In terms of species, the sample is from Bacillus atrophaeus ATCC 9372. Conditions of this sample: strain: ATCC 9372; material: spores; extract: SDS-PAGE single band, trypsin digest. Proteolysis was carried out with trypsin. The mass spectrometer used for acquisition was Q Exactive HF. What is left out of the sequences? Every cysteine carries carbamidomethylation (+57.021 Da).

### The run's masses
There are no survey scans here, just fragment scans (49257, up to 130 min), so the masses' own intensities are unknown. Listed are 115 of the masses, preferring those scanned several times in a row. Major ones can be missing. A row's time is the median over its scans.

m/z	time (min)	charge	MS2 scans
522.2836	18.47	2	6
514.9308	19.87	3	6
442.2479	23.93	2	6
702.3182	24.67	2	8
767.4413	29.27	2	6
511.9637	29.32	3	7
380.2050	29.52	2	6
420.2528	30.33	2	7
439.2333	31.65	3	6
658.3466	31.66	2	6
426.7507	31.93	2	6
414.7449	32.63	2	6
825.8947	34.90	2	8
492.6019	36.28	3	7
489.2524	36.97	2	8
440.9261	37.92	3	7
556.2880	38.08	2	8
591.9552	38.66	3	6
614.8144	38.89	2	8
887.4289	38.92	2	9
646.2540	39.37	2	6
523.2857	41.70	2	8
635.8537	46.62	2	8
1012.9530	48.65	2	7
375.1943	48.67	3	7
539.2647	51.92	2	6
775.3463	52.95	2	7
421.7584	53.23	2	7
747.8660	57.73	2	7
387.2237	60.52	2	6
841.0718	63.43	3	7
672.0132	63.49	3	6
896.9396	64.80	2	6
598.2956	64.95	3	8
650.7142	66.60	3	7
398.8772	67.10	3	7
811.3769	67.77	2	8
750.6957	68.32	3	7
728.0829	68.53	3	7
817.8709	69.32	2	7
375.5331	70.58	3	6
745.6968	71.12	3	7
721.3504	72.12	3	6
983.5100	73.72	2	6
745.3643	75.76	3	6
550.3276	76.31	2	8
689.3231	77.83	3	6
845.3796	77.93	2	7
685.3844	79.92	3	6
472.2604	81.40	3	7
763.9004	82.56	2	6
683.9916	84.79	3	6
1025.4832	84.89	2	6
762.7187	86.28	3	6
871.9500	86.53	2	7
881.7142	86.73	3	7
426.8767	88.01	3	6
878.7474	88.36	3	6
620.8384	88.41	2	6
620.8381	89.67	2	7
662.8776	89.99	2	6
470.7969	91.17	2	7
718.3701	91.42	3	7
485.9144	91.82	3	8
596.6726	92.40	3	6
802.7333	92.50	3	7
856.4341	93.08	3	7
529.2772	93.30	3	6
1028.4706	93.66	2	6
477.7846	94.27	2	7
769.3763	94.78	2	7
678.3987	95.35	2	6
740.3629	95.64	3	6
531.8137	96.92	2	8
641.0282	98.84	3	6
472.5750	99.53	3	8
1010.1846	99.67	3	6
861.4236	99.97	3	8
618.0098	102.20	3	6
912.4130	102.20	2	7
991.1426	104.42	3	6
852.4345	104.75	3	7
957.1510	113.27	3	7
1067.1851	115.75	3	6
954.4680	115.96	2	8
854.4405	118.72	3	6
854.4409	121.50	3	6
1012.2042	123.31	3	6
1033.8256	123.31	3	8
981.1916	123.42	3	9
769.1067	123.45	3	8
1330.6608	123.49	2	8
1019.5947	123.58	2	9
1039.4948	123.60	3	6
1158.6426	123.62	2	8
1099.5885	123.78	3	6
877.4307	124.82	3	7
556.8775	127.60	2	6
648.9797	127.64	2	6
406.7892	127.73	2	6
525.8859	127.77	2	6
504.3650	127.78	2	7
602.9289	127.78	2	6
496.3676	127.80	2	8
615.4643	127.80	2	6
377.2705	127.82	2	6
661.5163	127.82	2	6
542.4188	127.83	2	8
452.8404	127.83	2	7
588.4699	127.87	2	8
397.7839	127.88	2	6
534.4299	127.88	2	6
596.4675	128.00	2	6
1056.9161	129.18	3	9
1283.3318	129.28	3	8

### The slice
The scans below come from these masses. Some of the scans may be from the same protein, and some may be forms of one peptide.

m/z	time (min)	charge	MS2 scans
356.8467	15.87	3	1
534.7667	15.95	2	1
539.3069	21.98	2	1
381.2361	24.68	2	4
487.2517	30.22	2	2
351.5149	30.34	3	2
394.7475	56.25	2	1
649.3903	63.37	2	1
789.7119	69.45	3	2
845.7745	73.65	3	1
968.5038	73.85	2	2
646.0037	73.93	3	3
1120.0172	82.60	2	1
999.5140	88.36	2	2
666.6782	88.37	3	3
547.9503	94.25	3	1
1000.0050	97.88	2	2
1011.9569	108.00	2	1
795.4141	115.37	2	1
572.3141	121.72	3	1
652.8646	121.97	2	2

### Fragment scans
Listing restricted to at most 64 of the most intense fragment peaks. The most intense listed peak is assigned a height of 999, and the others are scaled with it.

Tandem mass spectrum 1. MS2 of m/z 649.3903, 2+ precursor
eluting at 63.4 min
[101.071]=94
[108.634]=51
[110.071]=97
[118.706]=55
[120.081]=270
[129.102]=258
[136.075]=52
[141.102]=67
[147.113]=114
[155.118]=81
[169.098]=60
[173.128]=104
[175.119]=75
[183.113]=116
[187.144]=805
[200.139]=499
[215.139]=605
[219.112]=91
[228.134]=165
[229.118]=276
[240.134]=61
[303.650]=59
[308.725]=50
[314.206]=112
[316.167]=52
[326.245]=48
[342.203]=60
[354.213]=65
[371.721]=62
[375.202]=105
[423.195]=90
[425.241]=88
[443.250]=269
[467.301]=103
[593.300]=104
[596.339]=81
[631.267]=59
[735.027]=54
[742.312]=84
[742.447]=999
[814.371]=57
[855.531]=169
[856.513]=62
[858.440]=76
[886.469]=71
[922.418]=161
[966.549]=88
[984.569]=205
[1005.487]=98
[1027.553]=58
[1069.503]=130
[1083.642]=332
Peak assignments: y1 +K 147.113 | y7 742.447 | y7^2 371.721 | y8 +I 855.531 | y9 +E 984.569 | y10 +V 1083.642 | b2 +TI 215.139 | b3 +V 314.206 | b4 +E 443.250 | y1-H2O 129.102 | y9-H2O 966.549 | b4-H2O 425.241 | a2 187.144 | internal PA-CO 141.102 | internal PA 169.098 | internal VE 229.118 | internal IVE 342.203 | internal PAGK 354.213 | internal PAGKLE 596.339
Interpretation: TIVEIPAGKLEK, 0.90

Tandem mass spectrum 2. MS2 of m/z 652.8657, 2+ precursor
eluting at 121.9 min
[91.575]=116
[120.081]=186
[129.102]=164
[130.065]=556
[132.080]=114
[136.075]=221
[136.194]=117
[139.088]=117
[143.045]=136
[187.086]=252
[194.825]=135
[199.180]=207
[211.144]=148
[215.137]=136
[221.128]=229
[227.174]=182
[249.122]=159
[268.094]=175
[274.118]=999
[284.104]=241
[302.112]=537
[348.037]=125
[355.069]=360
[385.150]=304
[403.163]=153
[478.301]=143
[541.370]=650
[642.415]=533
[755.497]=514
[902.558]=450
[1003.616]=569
Peak assignments: y5 541.370 | y6 +T 642.415 | y7 +L 755.497 | y8 +F 902.558 | y9 +T 1003.616 | b2 +DW 302.112 | b3 +T 403.163 | y1-H2O 129.102 | b2-H2O 284.104 | b3-H2O 385.150 | a2 274.118 | internal LL-CO 199.180 | internal PL 211.144 | internal LT 215.137 | internal TF-CO 221.128 | internal LL 227.174 | internal TF 249.122 | immonium F 120.081
Interpretation: DWTFLTPLLAK, 0.99

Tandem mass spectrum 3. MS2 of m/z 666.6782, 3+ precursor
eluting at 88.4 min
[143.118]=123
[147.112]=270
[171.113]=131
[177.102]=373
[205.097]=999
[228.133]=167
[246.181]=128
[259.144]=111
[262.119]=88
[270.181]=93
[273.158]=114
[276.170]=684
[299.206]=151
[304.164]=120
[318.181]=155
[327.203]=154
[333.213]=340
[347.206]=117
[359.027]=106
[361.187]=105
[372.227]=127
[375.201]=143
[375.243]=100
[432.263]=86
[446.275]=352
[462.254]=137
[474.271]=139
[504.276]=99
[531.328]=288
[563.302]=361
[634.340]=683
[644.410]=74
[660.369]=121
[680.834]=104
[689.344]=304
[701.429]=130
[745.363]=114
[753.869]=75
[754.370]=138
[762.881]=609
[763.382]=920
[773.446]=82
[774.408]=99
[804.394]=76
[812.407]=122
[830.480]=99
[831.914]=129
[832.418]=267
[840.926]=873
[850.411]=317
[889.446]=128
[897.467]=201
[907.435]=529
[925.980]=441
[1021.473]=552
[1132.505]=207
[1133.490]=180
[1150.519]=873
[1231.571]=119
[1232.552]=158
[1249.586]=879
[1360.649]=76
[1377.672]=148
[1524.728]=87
Peak assignments: y1 +K 147.112 | y2 +V 246.181 | y3 +S 333.213 | y4 +E 462.254 | y5 +T 563.302 | y6 +A 634.340 | y7 +E 763.382 | y8 +S 850.411 | y9 +G 907.435 | y10 +N 1021.473 | y11 +E 1150.519 | y12 +V 1249.586 | y13 +K 1377.672 | y13^2 689.344 | y14^2 +F 762.881 | y15^2 +V 812.407 | y16^2 +G 840.926 | y17^2 +L 897.467 | y18^2 +G 925.980 | b2 +FG 205.097 | b3 +L 318.181 | b4 +G 375.201 | b5 +V 474.271 | y11-H2O 1132.505 | y11-NH3 1133.490 | y12-H2O 1231.571 | y12-NH3 1232.552 | y13-NH3 1360.649 | y13-NH3^2 680.834 | y14-H2O^2 753.869 | y14-NH3^2 754.370 | y16-H2O^2 831.914 | a2 177.102 | a4 347.206 | a5 446.275 | internal GL-CO 143.118 | internal GL 171.113 | internal GLG 228.133 | internal LGV 270.181 | internal FK 276.170 | internal GVF 304.164 | internal GLGV 327.203 | internal GVFK 432.263
Interpretation: FGLGVFKVENGSEATESVK, 0.99

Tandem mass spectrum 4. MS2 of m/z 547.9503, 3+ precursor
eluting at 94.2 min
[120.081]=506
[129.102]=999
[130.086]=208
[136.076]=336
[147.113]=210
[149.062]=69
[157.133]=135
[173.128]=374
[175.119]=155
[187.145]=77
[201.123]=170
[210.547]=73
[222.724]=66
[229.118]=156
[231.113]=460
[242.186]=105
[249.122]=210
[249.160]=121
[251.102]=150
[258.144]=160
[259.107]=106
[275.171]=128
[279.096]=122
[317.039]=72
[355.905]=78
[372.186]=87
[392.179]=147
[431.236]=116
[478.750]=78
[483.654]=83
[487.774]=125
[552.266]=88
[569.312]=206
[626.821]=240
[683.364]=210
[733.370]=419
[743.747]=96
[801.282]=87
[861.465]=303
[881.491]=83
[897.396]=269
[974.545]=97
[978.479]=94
Peak assignments: y1 +K 147.113 | y2 +Q 275.171 | y6 733.370 | y7 +K 861.465 | y7^2 431.236 | y8 +L 974.545 | y8^2 487.774 | y9^2 +Y 569.312 | y10^2 +D 626.821 | y11^2 +L 683.364 | y1-H2O 129.102 | y1-NH3 130.086 | y2-NH3 258.144 | b2-H2O 259.107 | b3-H2O 372.186 | b8-H2O 978.479 | a2 249.122 | internal LD-CO 201.123 | internal LD 229.118 | internal LK 242.186 | internal DY-CO 251.102 | internal DY 279.096 | internal LDY 392.179 | immonium F 120.081 | immonium Y 136.076
Interpretation: EFLDYLKSEEIQK, 0.99

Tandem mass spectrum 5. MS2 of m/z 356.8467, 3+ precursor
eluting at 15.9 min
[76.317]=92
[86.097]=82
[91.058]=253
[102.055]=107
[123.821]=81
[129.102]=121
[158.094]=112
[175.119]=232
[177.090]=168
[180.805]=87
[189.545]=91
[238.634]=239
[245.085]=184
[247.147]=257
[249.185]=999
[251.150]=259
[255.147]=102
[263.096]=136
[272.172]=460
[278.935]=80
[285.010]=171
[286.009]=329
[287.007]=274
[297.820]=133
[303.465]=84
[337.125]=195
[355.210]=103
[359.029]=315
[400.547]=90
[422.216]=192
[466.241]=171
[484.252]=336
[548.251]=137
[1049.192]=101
Peak assignments: y1 +R 175.119 | y2 +P 272.172 | y4 +EM(ox) 548.251 | b2 +LH 251.150 | b4 +NG 422.216 | y1-NH3 158.094 | y2-NH3 255.147 | y3-CH4SO 355.210 | y4-CH4SO 484.252 | immonium L/I 86.097 | immonium E 102.055
Interpretation: LHNGVEM(ox)PR, 0.99

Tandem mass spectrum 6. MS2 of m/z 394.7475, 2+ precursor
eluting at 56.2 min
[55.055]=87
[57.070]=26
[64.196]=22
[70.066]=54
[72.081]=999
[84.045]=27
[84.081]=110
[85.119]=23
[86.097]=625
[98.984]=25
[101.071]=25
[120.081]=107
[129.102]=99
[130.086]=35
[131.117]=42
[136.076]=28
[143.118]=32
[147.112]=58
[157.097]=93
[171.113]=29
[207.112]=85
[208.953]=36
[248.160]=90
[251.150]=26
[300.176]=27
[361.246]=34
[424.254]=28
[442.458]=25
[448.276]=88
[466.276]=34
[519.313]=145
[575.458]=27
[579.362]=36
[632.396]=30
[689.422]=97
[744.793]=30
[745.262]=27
Peak assignments: y1 +K 147.112 | y2 +T 248.160 | y3 +L 361.246 | y4 +S 448.276 | y5 +A 519.313 | y6 +L 632.396 | y7 +G 689.422 | b2 +VG 157.097 | y1-NH3 130.086 | a2 129.102 | internal GL-CO 143.118 | internal GL 171.113 | immonium V 72.081 | immonium K-NH3 84.081 | immonium L/I 86.097
Interpretation: VGLASLTK, 0.99

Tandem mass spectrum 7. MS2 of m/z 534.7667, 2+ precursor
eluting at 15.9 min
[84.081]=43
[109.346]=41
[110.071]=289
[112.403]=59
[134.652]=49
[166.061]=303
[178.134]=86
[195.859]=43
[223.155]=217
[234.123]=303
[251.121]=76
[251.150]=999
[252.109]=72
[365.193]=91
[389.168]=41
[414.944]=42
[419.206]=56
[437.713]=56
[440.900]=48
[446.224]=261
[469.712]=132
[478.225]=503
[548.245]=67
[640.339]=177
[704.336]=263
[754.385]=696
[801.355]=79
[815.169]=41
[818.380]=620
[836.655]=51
Peak assignments: y3 +M(ox)PR 419.206 | y4 +E 548.245 | y6 +GV 704.336 | y7 +N 818.380 | y8^2 +H 478.225 | b2 +LH 251.150 | b3 +N 365.193 | y6-CH4SO 640.339 | y7-CH4SO 754.385 | y7-NH3 801.355 | y8-CH4SO^2 446.224 | y8-NH3^2 469.712 | a2 223.155 | internal HN 252.109 | immonium H 110.071
Interpretation: LHNGVEM(ox)PR, 0.99

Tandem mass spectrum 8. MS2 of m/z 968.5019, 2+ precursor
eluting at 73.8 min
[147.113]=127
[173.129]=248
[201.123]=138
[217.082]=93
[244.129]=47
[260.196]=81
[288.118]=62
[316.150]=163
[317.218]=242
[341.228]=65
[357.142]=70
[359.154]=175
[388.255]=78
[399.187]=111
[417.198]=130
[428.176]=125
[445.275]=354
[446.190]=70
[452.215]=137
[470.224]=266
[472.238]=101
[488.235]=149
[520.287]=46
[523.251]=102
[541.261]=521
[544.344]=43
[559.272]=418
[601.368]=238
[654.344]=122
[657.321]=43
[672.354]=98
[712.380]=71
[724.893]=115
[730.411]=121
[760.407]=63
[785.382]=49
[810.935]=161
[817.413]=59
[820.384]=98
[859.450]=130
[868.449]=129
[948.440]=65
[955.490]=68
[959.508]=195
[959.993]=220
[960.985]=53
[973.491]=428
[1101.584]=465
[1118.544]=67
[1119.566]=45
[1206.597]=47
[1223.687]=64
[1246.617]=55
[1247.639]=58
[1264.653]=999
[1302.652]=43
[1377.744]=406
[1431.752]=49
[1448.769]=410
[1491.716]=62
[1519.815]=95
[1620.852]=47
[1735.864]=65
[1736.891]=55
Peak assignments: y1 +K 147.113 | y2 +I 260.196 | y3 +G 317.218 | y4 +A 388.255 | y5 +G 445.275 | y6 +V 544.344 | y7 +G 601.368 | y8 +E 730.411 | y9 +E 859.450 | y10 +N 973.491 | y11 +K 1101.584 | y12 +Y 1264.653 | y13 +I 1377.744 | y14 +A 1448.769 | y14^2 724.893 | y15 +A 1519.815 | y15^2 760.407 | y16 +T 1620.852 | y16^2 810.935 | y17 +D 1735.864 | y17^2 868.449 | b2 +SI 201.123 | b3 +D 316.150 | b4 +T 417.198 | b5 +A 488.235 | b6 +A 559.272 | b7 +I 672.354 | b11 1206.597 | b14 +EGV 1491.716 | y10-H2O 955.490 | y12-NH3 1247.639 | y14-NH3 1431.752 | b4-H2O 399.187 | b5-H2O 470.224 | b6-H2O 541.261 | b7-H2O 654.344 | b8-H2O 817.413 | a2 173.129 | precursor-H2O^2 959.508 | precursor-NH3^2 959.993 | internal DT 217.082 | internal TAA 244.129 | internal DTA 288.118 | internal DTAA 359.154
Interpretation: SIDTAAIYKNEEGVGAGIK, 0.99

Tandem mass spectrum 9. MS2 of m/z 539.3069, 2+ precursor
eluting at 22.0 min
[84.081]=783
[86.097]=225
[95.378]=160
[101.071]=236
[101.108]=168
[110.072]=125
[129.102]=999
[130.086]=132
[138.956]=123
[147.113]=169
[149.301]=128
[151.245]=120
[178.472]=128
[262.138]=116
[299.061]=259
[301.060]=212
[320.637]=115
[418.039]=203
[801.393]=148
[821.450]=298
Peak assignments: y1 +K 147.113 | y7 821.450 | y1-H2O 129.102 | y1-NH3 130.086 | b7-NH3 801.393 | a1 101.108 | immonium K-NH3 84.081 | immonium L/I 86.097 | immonium Q 101.071
Interpretation: KQGQFQTLK, 0.90

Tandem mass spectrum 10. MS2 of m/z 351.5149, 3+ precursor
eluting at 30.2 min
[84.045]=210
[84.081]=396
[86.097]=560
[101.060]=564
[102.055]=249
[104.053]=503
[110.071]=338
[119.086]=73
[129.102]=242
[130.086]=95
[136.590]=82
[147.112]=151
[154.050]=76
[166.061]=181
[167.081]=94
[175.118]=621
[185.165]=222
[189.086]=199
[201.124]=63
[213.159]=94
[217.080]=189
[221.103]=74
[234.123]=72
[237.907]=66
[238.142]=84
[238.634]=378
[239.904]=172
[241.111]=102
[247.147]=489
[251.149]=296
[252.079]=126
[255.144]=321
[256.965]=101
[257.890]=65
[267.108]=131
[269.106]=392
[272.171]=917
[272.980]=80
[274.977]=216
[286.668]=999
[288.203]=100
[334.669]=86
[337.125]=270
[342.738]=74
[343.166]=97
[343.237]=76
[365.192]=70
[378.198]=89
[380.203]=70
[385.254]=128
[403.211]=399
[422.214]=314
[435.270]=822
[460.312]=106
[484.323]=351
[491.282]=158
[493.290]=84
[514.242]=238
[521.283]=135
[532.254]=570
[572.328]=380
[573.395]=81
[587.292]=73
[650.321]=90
Relative to scan 5, this peptide measures about 16.00 Da lighter. The peaks in common include that scan's b2, b4, y1 and y2. Shifted by that mass: scan 5's y4 to 532.254.
Peak assignments: y1 +R 175.118 | y2 +P 272.171 | y2^2 136.590 | y3 +M 403.211 | y4 +E 532.254 | b2 +LH 251.149 | b3 +N 365.192 | b4 +G 422.214 | b5 +V 521.283 | b6 +E 650.321 | y2-NH3 255.144 | y4-H2O 514.242 | a5 493.290 | immonium E-H2O 84.045 | immonium L/I 86.097 | immonium E 102.055 | immonium M 104.053 | immonium H 110.071
Interpretation: LHNGVEMPR, 0.99

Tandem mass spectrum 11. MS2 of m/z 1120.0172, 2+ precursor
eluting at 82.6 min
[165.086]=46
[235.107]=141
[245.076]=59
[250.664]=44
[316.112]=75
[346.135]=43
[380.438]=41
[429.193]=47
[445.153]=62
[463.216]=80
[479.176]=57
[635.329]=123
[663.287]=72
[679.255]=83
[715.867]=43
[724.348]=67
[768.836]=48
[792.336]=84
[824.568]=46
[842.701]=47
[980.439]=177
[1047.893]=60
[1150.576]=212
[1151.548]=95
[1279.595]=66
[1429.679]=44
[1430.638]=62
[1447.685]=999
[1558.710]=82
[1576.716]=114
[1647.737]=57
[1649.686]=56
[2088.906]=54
Peak assignments: y6 635.329 | y9 +TED 980.439 | y11 +GI 1150.576 | y12 +E 1279.595 | y14 +PA 1447.685 | y14^2 724.348 | y15 +E 1576.716 | y16 +A 1647.737 | b2 +YA 235.107 | b4 +LD 463.216 | b6 +EA 663.287 | b7 +E 792.336 | y14-H2O 1429.679 | y14-NH3 1430.638 | y15-H2O 1558.710 | internal DE 245.076 | internal DEA 316.112 | internal ALDE 429.193 | internal DEAE 445.153
Interpretation: YALDEAEPAEGITEDSSNTVK, 0.90

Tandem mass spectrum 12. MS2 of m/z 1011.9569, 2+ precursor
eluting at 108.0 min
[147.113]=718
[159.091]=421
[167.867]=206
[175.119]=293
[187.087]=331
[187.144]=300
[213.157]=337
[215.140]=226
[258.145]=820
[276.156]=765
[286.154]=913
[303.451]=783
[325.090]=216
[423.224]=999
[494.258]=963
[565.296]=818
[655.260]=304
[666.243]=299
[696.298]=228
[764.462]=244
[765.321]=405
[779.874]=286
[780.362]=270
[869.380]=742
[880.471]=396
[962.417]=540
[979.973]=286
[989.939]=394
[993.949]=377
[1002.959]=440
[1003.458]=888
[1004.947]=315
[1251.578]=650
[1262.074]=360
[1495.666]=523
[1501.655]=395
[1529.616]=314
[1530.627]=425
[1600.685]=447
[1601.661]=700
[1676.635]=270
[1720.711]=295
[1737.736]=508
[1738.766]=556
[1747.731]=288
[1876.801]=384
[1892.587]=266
Peak assignments: y1 +K 147.113 | y2 +E 276.156 | y3 +F 423.224 | y4 +A 494.258 | y5 +A 565.296 | y8 +TTL 880.471 | y11 +GYE(na) 1251.578 | y15 1737.736 | y15^2 869.380 | y16^2 +W 962.417 | b2 +VW 286.154 | b14 1600.685 | b15 +F 1747.731 | b16 +E 1876.801 | y2-H2O 258.145 | y15-NH3 1720.711 | precursor-H2O^2 1002.959 | precursor-NH3^2 1003.458 | internal TL-CO 187.144 | internal TL 215.140 | immonium W 159.091
Interpretation: VWNEDQGYETTLAAFEK + a sodium ion in place of a proton (+21.982 Da) (site open), 0.90

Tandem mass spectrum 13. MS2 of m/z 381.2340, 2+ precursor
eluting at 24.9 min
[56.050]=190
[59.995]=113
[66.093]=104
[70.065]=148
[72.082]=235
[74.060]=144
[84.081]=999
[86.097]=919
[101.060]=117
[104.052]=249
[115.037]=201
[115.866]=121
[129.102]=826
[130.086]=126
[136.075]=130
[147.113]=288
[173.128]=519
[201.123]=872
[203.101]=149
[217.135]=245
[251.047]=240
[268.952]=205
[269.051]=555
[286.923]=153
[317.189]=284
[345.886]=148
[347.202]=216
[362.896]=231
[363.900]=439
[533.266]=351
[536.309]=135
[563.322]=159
Peak assignments: y1 +K 147.113 | b2 +SL 201.123 | y1-H2O 129.102 | y1-NH3 130.086 | a2 173.128 | immonium K-NH3 84.081 | immonium L/I 86.097 | immonium M 104.052
Interpretation: SLILGMK, 0.80

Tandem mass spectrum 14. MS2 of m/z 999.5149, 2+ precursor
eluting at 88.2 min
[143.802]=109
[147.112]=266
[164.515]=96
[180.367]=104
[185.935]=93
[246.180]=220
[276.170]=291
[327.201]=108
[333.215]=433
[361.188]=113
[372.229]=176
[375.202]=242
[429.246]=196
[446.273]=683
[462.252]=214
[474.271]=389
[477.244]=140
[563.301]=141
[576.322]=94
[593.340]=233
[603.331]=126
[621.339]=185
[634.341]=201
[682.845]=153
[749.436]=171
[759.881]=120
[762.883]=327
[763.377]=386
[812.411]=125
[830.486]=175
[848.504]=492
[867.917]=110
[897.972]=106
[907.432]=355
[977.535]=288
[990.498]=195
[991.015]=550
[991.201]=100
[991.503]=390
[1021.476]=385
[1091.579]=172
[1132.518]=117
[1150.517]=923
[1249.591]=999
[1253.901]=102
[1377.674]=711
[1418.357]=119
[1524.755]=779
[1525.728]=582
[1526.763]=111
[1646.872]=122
The same neutral mass as scan 3, at another charge and at about the same time. The peaks in common include that scan's y7, y9, y10, y11, y12, y13, y14^2 and y15^2.
Peak assignments: y1 +K 147.112 | y2 +V 246.180 | y3 +S 333.215 | y4 +E 462.252 | y5 +T 563.301 | y6 +A 634.341 | y7 +E 763.377 | y9 +GS 907.432 | y10 +N 1021.476 | y11 +E 1150.517 | y12 +V 1249.591 | y13 +K 1377.674 | y14 +F 1524.755 | y14^2 762.883 | y15^2 +V 812.411 | b4 375.202 | b5 +V 474.271 | b6 +F 621.339 | b7 +K 749.436 | b8 +V 848.504 | b9 +E 977.535 | b10 +N 1091.579 | b13^2 +GSE 682.845 | y11-H2O 1132.518 | b6-H2O 603.331 | b8-H2O 830.486 | b15-H2O^2 759.881 | b17-H2O^2 867.917 | a5 446.273 | a6 593.340 | precursor-H2O^2 990.498 | internal FK 276.170 | internal GLGV 327.201
Interpretation: FGLGVFKVENGSEATESVK, 0.99

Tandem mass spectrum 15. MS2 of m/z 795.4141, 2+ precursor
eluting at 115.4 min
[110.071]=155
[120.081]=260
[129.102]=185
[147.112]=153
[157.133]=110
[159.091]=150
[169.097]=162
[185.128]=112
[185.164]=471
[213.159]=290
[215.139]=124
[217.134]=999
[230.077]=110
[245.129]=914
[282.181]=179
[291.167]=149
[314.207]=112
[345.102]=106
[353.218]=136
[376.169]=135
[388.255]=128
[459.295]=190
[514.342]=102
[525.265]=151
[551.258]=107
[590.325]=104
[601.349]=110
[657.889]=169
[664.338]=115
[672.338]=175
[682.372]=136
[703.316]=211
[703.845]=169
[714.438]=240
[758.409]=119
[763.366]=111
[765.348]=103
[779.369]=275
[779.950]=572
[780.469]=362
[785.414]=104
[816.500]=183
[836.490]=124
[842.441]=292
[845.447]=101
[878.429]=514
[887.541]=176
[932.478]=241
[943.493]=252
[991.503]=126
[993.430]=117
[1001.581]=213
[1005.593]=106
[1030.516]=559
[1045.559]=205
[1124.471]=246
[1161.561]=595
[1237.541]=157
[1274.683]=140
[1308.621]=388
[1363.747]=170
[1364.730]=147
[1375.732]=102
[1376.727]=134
Peak assignments: y1 +K 147.112 | y3 +SG 291.167 | y5 +SF 525.265 | y6 +F 672.338 | y7 +L 785.414 | y8 +G 842.441 | y9 +T 943.493 | y10 +S 1030.516 | y11 +M 1161.561 | y12 +F 1308.621 | b2 +IA 185.128 | b3 +P 282.181 | y1-H2O 129.102 | a2 157.133 | internal PFM 376.169 | immonium F 120.081
Interpretation: IAPFMSTGLFSFSGK, 0.90

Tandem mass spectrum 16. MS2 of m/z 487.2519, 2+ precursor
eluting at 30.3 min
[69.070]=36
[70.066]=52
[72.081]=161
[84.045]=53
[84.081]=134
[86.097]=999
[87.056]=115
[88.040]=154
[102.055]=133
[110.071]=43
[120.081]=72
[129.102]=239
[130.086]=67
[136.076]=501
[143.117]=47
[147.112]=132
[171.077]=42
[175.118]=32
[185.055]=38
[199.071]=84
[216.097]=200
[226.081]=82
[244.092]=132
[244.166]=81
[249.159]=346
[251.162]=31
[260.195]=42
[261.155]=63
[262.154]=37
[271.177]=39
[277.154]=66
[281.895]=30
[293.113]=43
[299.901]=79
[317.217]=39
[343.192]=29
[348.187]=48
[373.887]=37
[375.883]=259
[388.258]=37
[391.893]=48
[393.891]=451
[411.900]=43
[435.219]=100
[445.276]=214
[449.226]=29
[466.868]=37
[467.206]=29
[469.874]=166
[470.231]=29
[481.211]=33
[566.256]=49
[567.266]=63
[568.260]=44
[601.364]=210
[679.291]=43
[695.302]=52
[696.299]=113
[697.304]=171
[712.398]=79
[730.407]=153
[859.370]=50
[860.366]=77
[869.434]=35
Compared with scan 8, the neutral mass is about 962.50 Da lighter. Recurring here: that scan's y1, y2, y3, y4, y5, y7 and y8. Shifted by that mass: that scan's b11 to 244.092 (b2 here).
Peak assignments: y1 +K 147.112 | y2 +I 260.195 | y3 +G 317.217 | y4 +A 388.258 | y5 +G 445.276 | y7 +GV 601.364 | y8 +E 730.407 | b2 +NE 244.092 | y1-H2O 129.102 | y1-NH3 130.086 | y8-H2O 712.398 | b2-H2O 226.081 | b8-H2O 696.299 | a1 87.056 | a2 216.097 | immonium V 72.081 | immonium E-H2O 84.045 | immonium K-NH3 84.081 | immonium L/I 86.097 | immonium E 102.055
Interpretation: NEEGVGAGIK, 0.99
Likely also present: IYEMSSNK/2 at m/z 486.23, with y2 261.155 | b2 277.154 | y3 348.187 | y4 435.219 | y5 566.256 | y6 695.302

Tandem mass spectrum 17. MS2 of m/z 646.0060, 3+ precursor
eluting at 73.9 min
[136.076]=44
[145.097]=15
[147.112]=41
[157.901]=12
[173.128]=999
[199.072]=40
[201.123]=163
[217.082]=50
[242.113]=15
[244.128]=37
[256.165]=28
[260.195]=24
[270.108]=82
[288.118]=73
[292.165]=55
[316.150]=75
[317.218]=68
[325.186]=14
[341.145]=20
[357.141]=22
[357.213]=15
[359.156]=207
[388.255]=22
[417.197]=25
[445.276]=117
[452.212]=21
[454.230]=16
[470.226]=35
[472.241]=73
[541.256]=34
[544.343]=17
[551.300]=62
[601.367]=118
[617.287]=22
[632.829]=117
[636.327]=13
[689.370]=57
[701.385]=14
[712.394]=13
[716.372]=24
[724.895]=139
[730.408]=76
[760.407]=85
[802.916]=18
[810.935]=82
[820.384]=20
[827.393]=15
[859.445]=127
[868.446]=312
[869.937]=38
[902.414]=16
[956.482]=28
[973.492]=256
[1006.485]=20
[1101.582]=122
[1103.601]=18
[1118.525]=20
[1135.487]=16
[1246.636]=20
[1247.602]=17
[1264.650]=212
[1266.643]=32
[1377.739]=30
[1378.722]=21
The same neutral mass as scan 8, in a different charge state and at about the same time. Shared peaks include scan 8's y10, y11, y12, y13, y14^2, y15^2, y16^2 and y17^2.
Peak assignments: y1 +K 147.112 | y2 +I 260.195 | y3 +G 317.218 | y4 +A 388.255 | y5 +G 445.276 | y6 +V 544.343 | y7 +G 601.367 | y8 +E 730.408 | y9 +E 859.445 | y10 +N 973.492 | y11 +K 1101.582 | y11^2 551.300 | y12 +Y 1264.650 | y12^2 632.829 | y13 +I 1377.739 | y13^2 689.370 | y14^2 +A 724.895 | y15^2 +A 760.407 | y16^2 +T 810.935 | y17^2 +D 868.446 | b2 +SI 201.123 | b3 +D 316.150 | b4 +T 417.197 | y8-H2O 712.394 | y12-H2O 1246.636 | y14-NH3^2 716.372 | b5-H2O 470.226 | b6-H2O 541.256 | a2 173.128 | internal DT-H2O 199.072 | internal DT 217.082 | internal TAA 244.128 | internal AAI 256.165 | internal DTA-H2O 270.108 | internal DTA 288.118 | internal YK 292.165 | internal TAAI 357.213 | internal DTAA 359.156 | immonium Y 136.076
Interpretation: SIDTAAIYKNEEGVGAGIK, 0.99

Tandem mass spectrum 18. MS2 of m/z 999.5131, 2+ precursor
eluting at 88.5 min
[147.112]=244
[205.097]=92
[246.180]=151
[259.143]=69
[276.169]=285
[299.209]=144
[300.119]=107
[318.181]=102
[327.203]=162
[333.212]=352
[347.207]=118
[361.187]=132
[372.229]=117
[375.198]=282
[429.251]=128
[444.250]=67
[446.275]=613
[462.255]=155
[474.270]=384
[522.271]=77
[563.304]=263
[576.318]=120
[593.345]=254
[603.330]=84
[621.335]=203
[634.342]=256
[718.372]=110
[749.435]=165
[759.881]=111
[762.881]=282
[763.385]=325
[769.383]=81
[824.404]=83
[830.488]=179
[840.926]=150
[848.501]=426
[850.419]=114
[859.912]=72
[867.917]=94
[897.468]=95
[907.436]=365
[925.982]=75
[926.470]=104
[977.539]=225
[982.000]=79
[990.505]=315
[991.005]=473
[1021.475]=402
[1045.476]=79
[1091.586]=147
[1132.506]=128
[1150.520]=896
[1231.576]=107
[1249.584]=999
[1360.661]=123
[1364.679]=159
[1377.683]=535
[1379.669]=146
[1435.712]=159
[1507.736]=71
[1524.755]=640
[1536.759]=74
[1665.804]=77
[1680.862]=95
Same neutral mass as scan 3, at another charge and at about the same time. Shared peaks include that scan's y10, y11, y12, y13, y14^2, y16^2, y17^2 and y18^2.
Peak assignments: y1 +K 147.112 | y2 +V 246.180 | y3 +S 333.212 | y4 +E 462.255 | y5 +T 563.304 | y6 +A 634.342 | y7 +E 763.385 | y8 +S 850.419 | y9 +G 907.436 | y10 +N 1021.475 | y11 +E 1150.520 | y12 +V 1249.584 | y13 +K 1377.683 | y14 +F 1524.755 | y14^2 762.881 | y16 +GV 1680.862 | y16^2 840.926 | y17^2 +L 897.468 | y18^2 +G 925.982 | b2 +FG 205.097 | b3 +L 318.181 | b4 +G 375.198 | b5 +V 474.270 | b6 +F 621.335 | b7 +K 749.435 | b8 +V 848.501 | b9 +E 977.539 | b10 +N 1091.586 | b13 +GSE 1364.679 | b14 +A 1435.712 | b14^2 718.372 | b15 +T 1536.759 | b16 +E 1665.804 | b18^2 +SV 926.470 | y4-H2O 444.250 | y11-H2O 1132.506 | y12-H2O 1231.576 | y13-NH3 1360.661 | y14-NH3 1507.736 | b6-H2O 603.330 | b8-H2O 830.488 | b15-H2O^2 759.881 | b16-H2O^2 824.404 | b17-H2O^2 867.917 | a4 347.207 | a5 446.275 | a6 593.345 | precursor-H2O^2 990.505 | precursor-NH3^2 991.005 | internal FK 276.169 | internal GLGV 327.203
Interpretation: FGLGVFKVENGSEATESVK, 0.99

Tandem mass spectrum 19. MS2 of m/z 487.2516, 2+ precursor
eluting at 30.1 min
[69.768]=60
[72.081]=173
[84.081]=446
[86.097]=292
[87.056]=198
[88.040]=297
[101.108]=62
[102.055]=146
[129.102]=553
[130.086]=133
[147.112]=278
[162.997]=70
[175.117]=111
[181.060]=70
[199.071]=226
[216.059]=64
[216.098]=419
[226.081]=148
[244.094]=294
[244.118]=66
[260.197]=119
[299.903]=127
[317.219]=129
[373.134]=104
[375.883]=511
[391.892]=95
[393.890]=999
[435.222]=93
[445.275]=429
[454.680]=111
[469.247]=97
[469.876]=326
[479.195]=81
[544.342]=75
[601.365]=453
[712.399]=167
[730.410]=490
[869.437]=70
Same precursor as scan 16 and at about the same time. The peaks in common include that scan's b2, y1, y2, y3, y5, y7 and y8.
Peak assignments: y1 +K 147.112 | y2 +I 260.197 | y3 +G 317.219 | y5 +GA 445.275 | y6 +V 544.342 | y7 +G 601.365 | y8 +E 730.410 | b2 +NE 244.094 | b3 +E 373.134 | y1-H2O 129.102 | y1-NH3 130.086 | y8-H2O 712.399 | b2-H2O 226.081 | a1 87.056 | a2 216.098 | immonium V 72.081 | immonium K-NH3 84.081 | immonium L/I 86.097 | immonium K 101.108 | immonium E 102.055
Interpretation: NEEGVGAGIK, 0.99

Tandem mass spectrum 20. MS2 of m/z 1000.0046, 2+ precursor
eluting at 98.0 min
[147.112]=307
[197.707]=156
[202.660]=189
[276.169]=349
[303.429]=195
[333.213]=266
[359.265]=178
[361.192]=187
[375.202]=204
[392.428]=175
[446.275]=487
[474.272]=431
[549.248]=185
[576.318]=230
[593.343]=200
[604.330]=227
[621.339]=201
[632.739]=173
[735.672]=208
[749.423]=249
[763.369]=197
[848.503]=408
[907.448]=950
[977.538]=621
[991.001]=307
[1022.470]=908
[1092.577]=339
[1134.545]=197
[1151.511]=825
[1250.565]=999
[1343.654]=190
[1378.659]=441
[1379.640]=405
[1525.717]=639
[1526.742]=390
Relative to scan 14, the neutral mass is about 0.98 Da heavier. Recurring here: that scan's b6, b7, b8, b9, y1, y3, y7 and y9. Shifted by that mass: that scan's b10 to 1092.577, y10 to 1022.470, y11 to 1151.511, y12 to 1250.565, y13 to 1378.659.
Peak assignments: y1 +K 147.112 | y3 +SV 333.213 | y7 763.369 | y9 +GS 907.448 | y10 +N(deam) 1022.470 | y11 +E 1151.511 | y12 +V 1250.565 | y13 +K 1378.659 | y14 +F 1525.717 | b4 375.202 | b5 +V 474.272 | b6 +F 621.339 | b7 +K 749.423 | b8 +V 848.503 | b9 +E 977.538 | b10 +N(deam) 1092.577 | a5 446.275 | a6 593.343 | precursor-H2O^2 991.001 | internal FK 276.169
Interpretation: FGLGVFKVEN(deam)GSEATESVK, 0.98

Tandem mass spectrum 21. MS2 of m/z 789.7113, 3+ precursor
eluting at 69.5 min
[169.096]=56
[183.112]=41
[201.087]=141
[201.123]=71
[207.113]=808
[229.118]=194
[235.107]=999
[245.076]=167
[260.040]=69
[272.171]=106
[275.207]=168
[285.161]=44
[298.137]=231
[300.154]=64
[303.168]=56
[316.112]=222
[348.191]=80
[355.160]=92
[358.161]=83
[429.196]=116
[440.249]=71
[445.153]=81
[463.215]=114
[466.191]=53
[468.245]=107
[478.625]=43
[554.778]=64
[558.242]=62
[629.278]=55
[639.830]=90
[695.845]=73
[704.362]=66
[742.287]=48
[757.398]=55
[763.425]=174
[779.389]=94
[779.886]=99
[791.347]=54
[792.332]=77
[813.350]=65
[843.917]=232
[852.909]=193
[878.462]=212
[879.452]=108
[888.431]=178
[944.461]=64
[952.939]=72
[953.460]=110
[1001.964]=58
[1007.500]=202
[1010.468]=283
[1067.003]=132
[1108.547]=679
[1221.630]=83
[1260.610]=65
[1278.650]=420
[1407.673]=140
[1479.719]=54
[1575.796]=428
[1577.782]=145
Compared with scan 11, this peptide measures about 128.09 Da heavier. Recurring here: that scan's b2, b4 and b7. Moved by the same mass: that scan's y6 to 763.425 (y7 here), y9 to 1108.547 (y10 here), y11 to 1278.650 (y12 here), y12 to 1407.673 (y13 here), y14 to 1575.796 (y15 here).
Peak assignments: y2 +KK 275.207 | y7 763.425 | y8 +D 878.462 | y9 +E 1007.500 | y10 +T 1108.547 | y10^2 554.778 | y11 +I 1221.630 | y12 +G 1278.650 | y12^2 639.830 | y13 +E 1407.673 | y13^2 704.362 | y15 +PA 1575.796 | y16^2 +E 852.909 | y17^2 +A 888.431 | y18^2 +E 952.939 | y19^2 +D 1010.468 | y20^2 +L 1067.003 | b2 +YA 235.107 | b3 +L 348.191 | b4 +D 463.215 | b7 +EAE 792.332 | y13-NH3^2 695.845 | y15-H2O^2 779.389 | y15-NH3^2 779.886 | y16-H2O^2 843.917 | y18-NH3^2 944.461 | y19-NH3^2 1001.964 | a2 207.113 | internal PA 169.096 | internal TV-H2O 183.112 | internal EA 201.087 | internal TV 201.123 | internal LD 229.118 | internal DE 245.076 | internal AEP 298.137 | internal ALD 300.154 | internal DEA 316.112 | internal PAEG 355.160 | internal LDE 358.161 | internal ALDE 429.196 | internal DEAE 445.153 | internal PAEGI 468.245
Interpretation: YALDEAEPAEGITEDSSNTVKK, 0.99

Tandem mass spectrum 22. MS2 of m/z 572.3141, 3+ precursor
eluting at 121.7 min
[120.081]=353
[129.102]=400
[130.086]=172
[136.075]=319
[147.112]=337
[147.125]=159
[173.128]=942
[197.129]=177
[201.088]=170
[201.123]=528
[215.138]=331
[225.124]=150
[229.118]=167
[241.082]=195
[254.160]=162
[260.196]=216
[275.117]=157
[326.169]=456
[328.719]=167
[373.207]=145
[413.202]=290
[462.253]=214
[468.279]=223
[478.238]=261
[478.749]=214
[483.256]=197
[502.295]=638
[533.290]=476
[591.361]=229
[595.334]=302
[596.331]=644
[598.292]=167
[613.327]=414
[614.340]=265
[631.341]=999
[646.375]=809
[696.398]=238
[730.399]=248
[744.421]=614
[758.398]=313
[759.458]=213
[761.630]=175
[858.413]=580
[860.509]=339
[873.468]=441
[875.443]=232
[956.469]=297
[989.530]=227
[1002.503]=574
Peak assignments: y1 +K 147.112 | y2 +L 260.196 | y4 +NQ 502.295 | y5 +E 631.341 | y6 +L 744.421 | y7 +E 873.468 | y8 +E 1002.503 | b6 614.340 | y1-H2O 129.102 | y1-NH3 130.086 | y5-H2O 613.327 | b5-H2O 483.256 | b6-H2O 596.331 | b7-NH3 696.398
Interpretation: TGLQTLVEELENQLK, 0.98
Likely also present: TVSPLDIETIIASVEK/3 at m/z 572.32, with b2 201.123 | y4 462.253 | y5 533.290 | y6 646.375 | y7 759.458 | y8 860.509

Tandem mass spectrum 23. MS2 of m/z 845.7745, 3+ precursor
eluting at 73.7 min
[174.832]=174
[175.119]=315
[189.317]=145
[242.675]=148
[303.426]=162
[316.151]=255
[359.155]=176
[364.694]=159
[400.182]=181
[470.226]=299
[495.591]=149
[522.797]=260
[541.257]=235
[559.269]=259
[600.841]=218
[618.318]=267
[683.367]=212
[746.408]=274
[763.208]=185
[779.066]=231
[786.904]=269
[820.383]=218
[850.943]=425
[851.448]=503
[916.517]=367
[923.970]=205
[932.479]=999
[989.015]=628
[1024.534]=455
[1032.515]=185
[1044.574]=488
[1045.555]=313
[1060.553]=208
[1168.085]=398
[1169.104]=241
Compared with scan 17, this peptide measures about 599.31 Da heavier. Shared peaks include that scan's b3. Moved by the same mass, divided by the ion's charge: scan 17's y1 to 746.408 (y7 here), y3 to 916.517 (y9 here), y5 to 1044.574 (y11 here), y11^2 to 850.943 (y17^2 here), y12^2 to 932.479 (y18^2 here).
Peak assignments: y1 +R 175.119 | y6 618.318 | y7 +K 746.408 | y9 +GI 916.517 | y11 +GA 1044.574 | y11^2 522.797 | y13^2 +GV 600.841 | y16^2 +NEE 786.904 | y17^2 +K 850.943 | y18^2 +Y 932.479 | y19^2 +I 989.015 | y20^2 +A 1024.534 | y23^2 +DTA 1168.085 | y23^3 779.066 | b3 +SID 316.151 | b6 +TAA 559.269 | y18-NH3^2 923.970 | b5-H2O 470.226 | b6-H2O 541.257 | internal DTAA 359.155 | y17^2 isotope 851.448
Interpretation: SIDTAAIYKNEEGVGAGIKESGVAR, 0.99

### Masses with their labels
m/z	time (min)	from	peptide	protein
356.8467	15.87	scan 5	LHNGVEM(ox)PR	Glyoxal/methylglyoxal reductase (A0ABM5M157)
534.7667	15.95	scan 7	LHNGVEM(ox)PR	Glyoxal/methylglyoxal reductase (A0ABM5M157)
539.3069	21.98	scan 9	KQGQFQTLK	Coproporphyrinogen III oxidase (A0ABM5LUM5)
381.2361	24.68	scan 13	SLILGMK (uncertain)	Coproporphyrinogen III oxidase (A0ABM5LUM5), if the peptide is right
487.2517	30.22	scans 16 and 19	NEEGVGAGIK	Glyoxal/methylglyoxal reductase (A0ABM5M157)
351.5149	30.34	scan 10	LHNGVEMPR	Glyoxal/methylglyoxal reductase (A0ABM5M157)
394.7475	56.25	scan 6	VGLASLTK	fabG
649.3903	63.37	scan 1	TIVEIPAGKLEK	ADP-ribose pyrophosphatase (A0ABM5LYD1)
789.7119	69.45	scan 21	YALDEAEPAEGITEDSSNTVKK	Phosphate-binding protein (A0ABM5LZ73)
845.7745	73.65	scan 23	SIDTAAIYKNEEGVGAGIKESGVAR	Glyoxal/methylglyoxal reductase (A0ABM5M157)
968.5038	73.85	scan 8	SIDTAAIYKNEEGVGAGIK	Glyoxal/methylglyoxal reductase (A0ABM5M157)
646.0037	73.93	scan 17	SIDTAAIYKNEEGVGAGIK	Glyoxal/methylglyoxal reductase (A0ABM5M157)
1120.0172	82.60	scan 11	YALDEAEPAEGITEDSSNTVK	Phosphate-binding protein (A0ABM5LZ73)
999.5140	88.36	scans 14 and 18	FGLGVFKVENGSEATESVK	Glyoxal/methylglyoxal reductase (A0ABM5M157)
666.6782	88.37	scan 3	FGLGVFKVENGSEATESVK	Glyoxal/methylglyoxal reductase (A0ABM5M157)
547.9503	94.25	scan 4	EFLDYLKSEEIQK	Phosphate-binding protein (A0ABM5LZ73)
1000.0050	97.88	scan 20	FGLGVFKVEN(deam)GSEATESVK	Glyoxal/methylglyoxal reductase (A0ABM5M157)
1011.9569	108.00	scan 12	VWNEDQGYETTLAAFEK with a sodium ion in place of a proton (+21.982 Da) (unlocalised)	Glyoxal/methylglyoxal reductase (A0ABM5M157)
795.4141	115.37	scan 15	IAPFMSTGLFSFSGK	Coproporphyrinogen III oxidase (A0ABM5LUM5)
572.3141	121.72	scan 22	TGLQTLVEELENQLK	Coproporphyrinogen III oxidase (A0ABM5LUM5)
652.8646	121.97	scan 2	DWTFLTPLLAK	Alpha/beta hydrolase fold protein (A0ABN3ZEI0)

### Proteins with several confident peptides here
- Scans 3, 5, 7, 8, 10, 12, 14, 16, 17, 18, 19, 20 and 23: 6 peptides of Glyoxal/methylglyoxal reductase (BATR1942_14645, A0ABM5M157). These scans cover residues 11-38, 47-71 and 80-96 of its 276 residues.
- Scans 4, 11 and 21: 3 peptides of Phosphate-binding protein (BATR1942_10810, A0ABM5LZ73). These scans cover residues 180-201 and 263-275 of its 300 residues.
- Scans 9, 15 and 22: 3 peptides of Coproporphyrinogen III oxidase (BATR1942_02695, A0ABM5LUM5). These scans cover residues 118-132 and 223-246 of its 470 residues. Scan 13 may belong here too.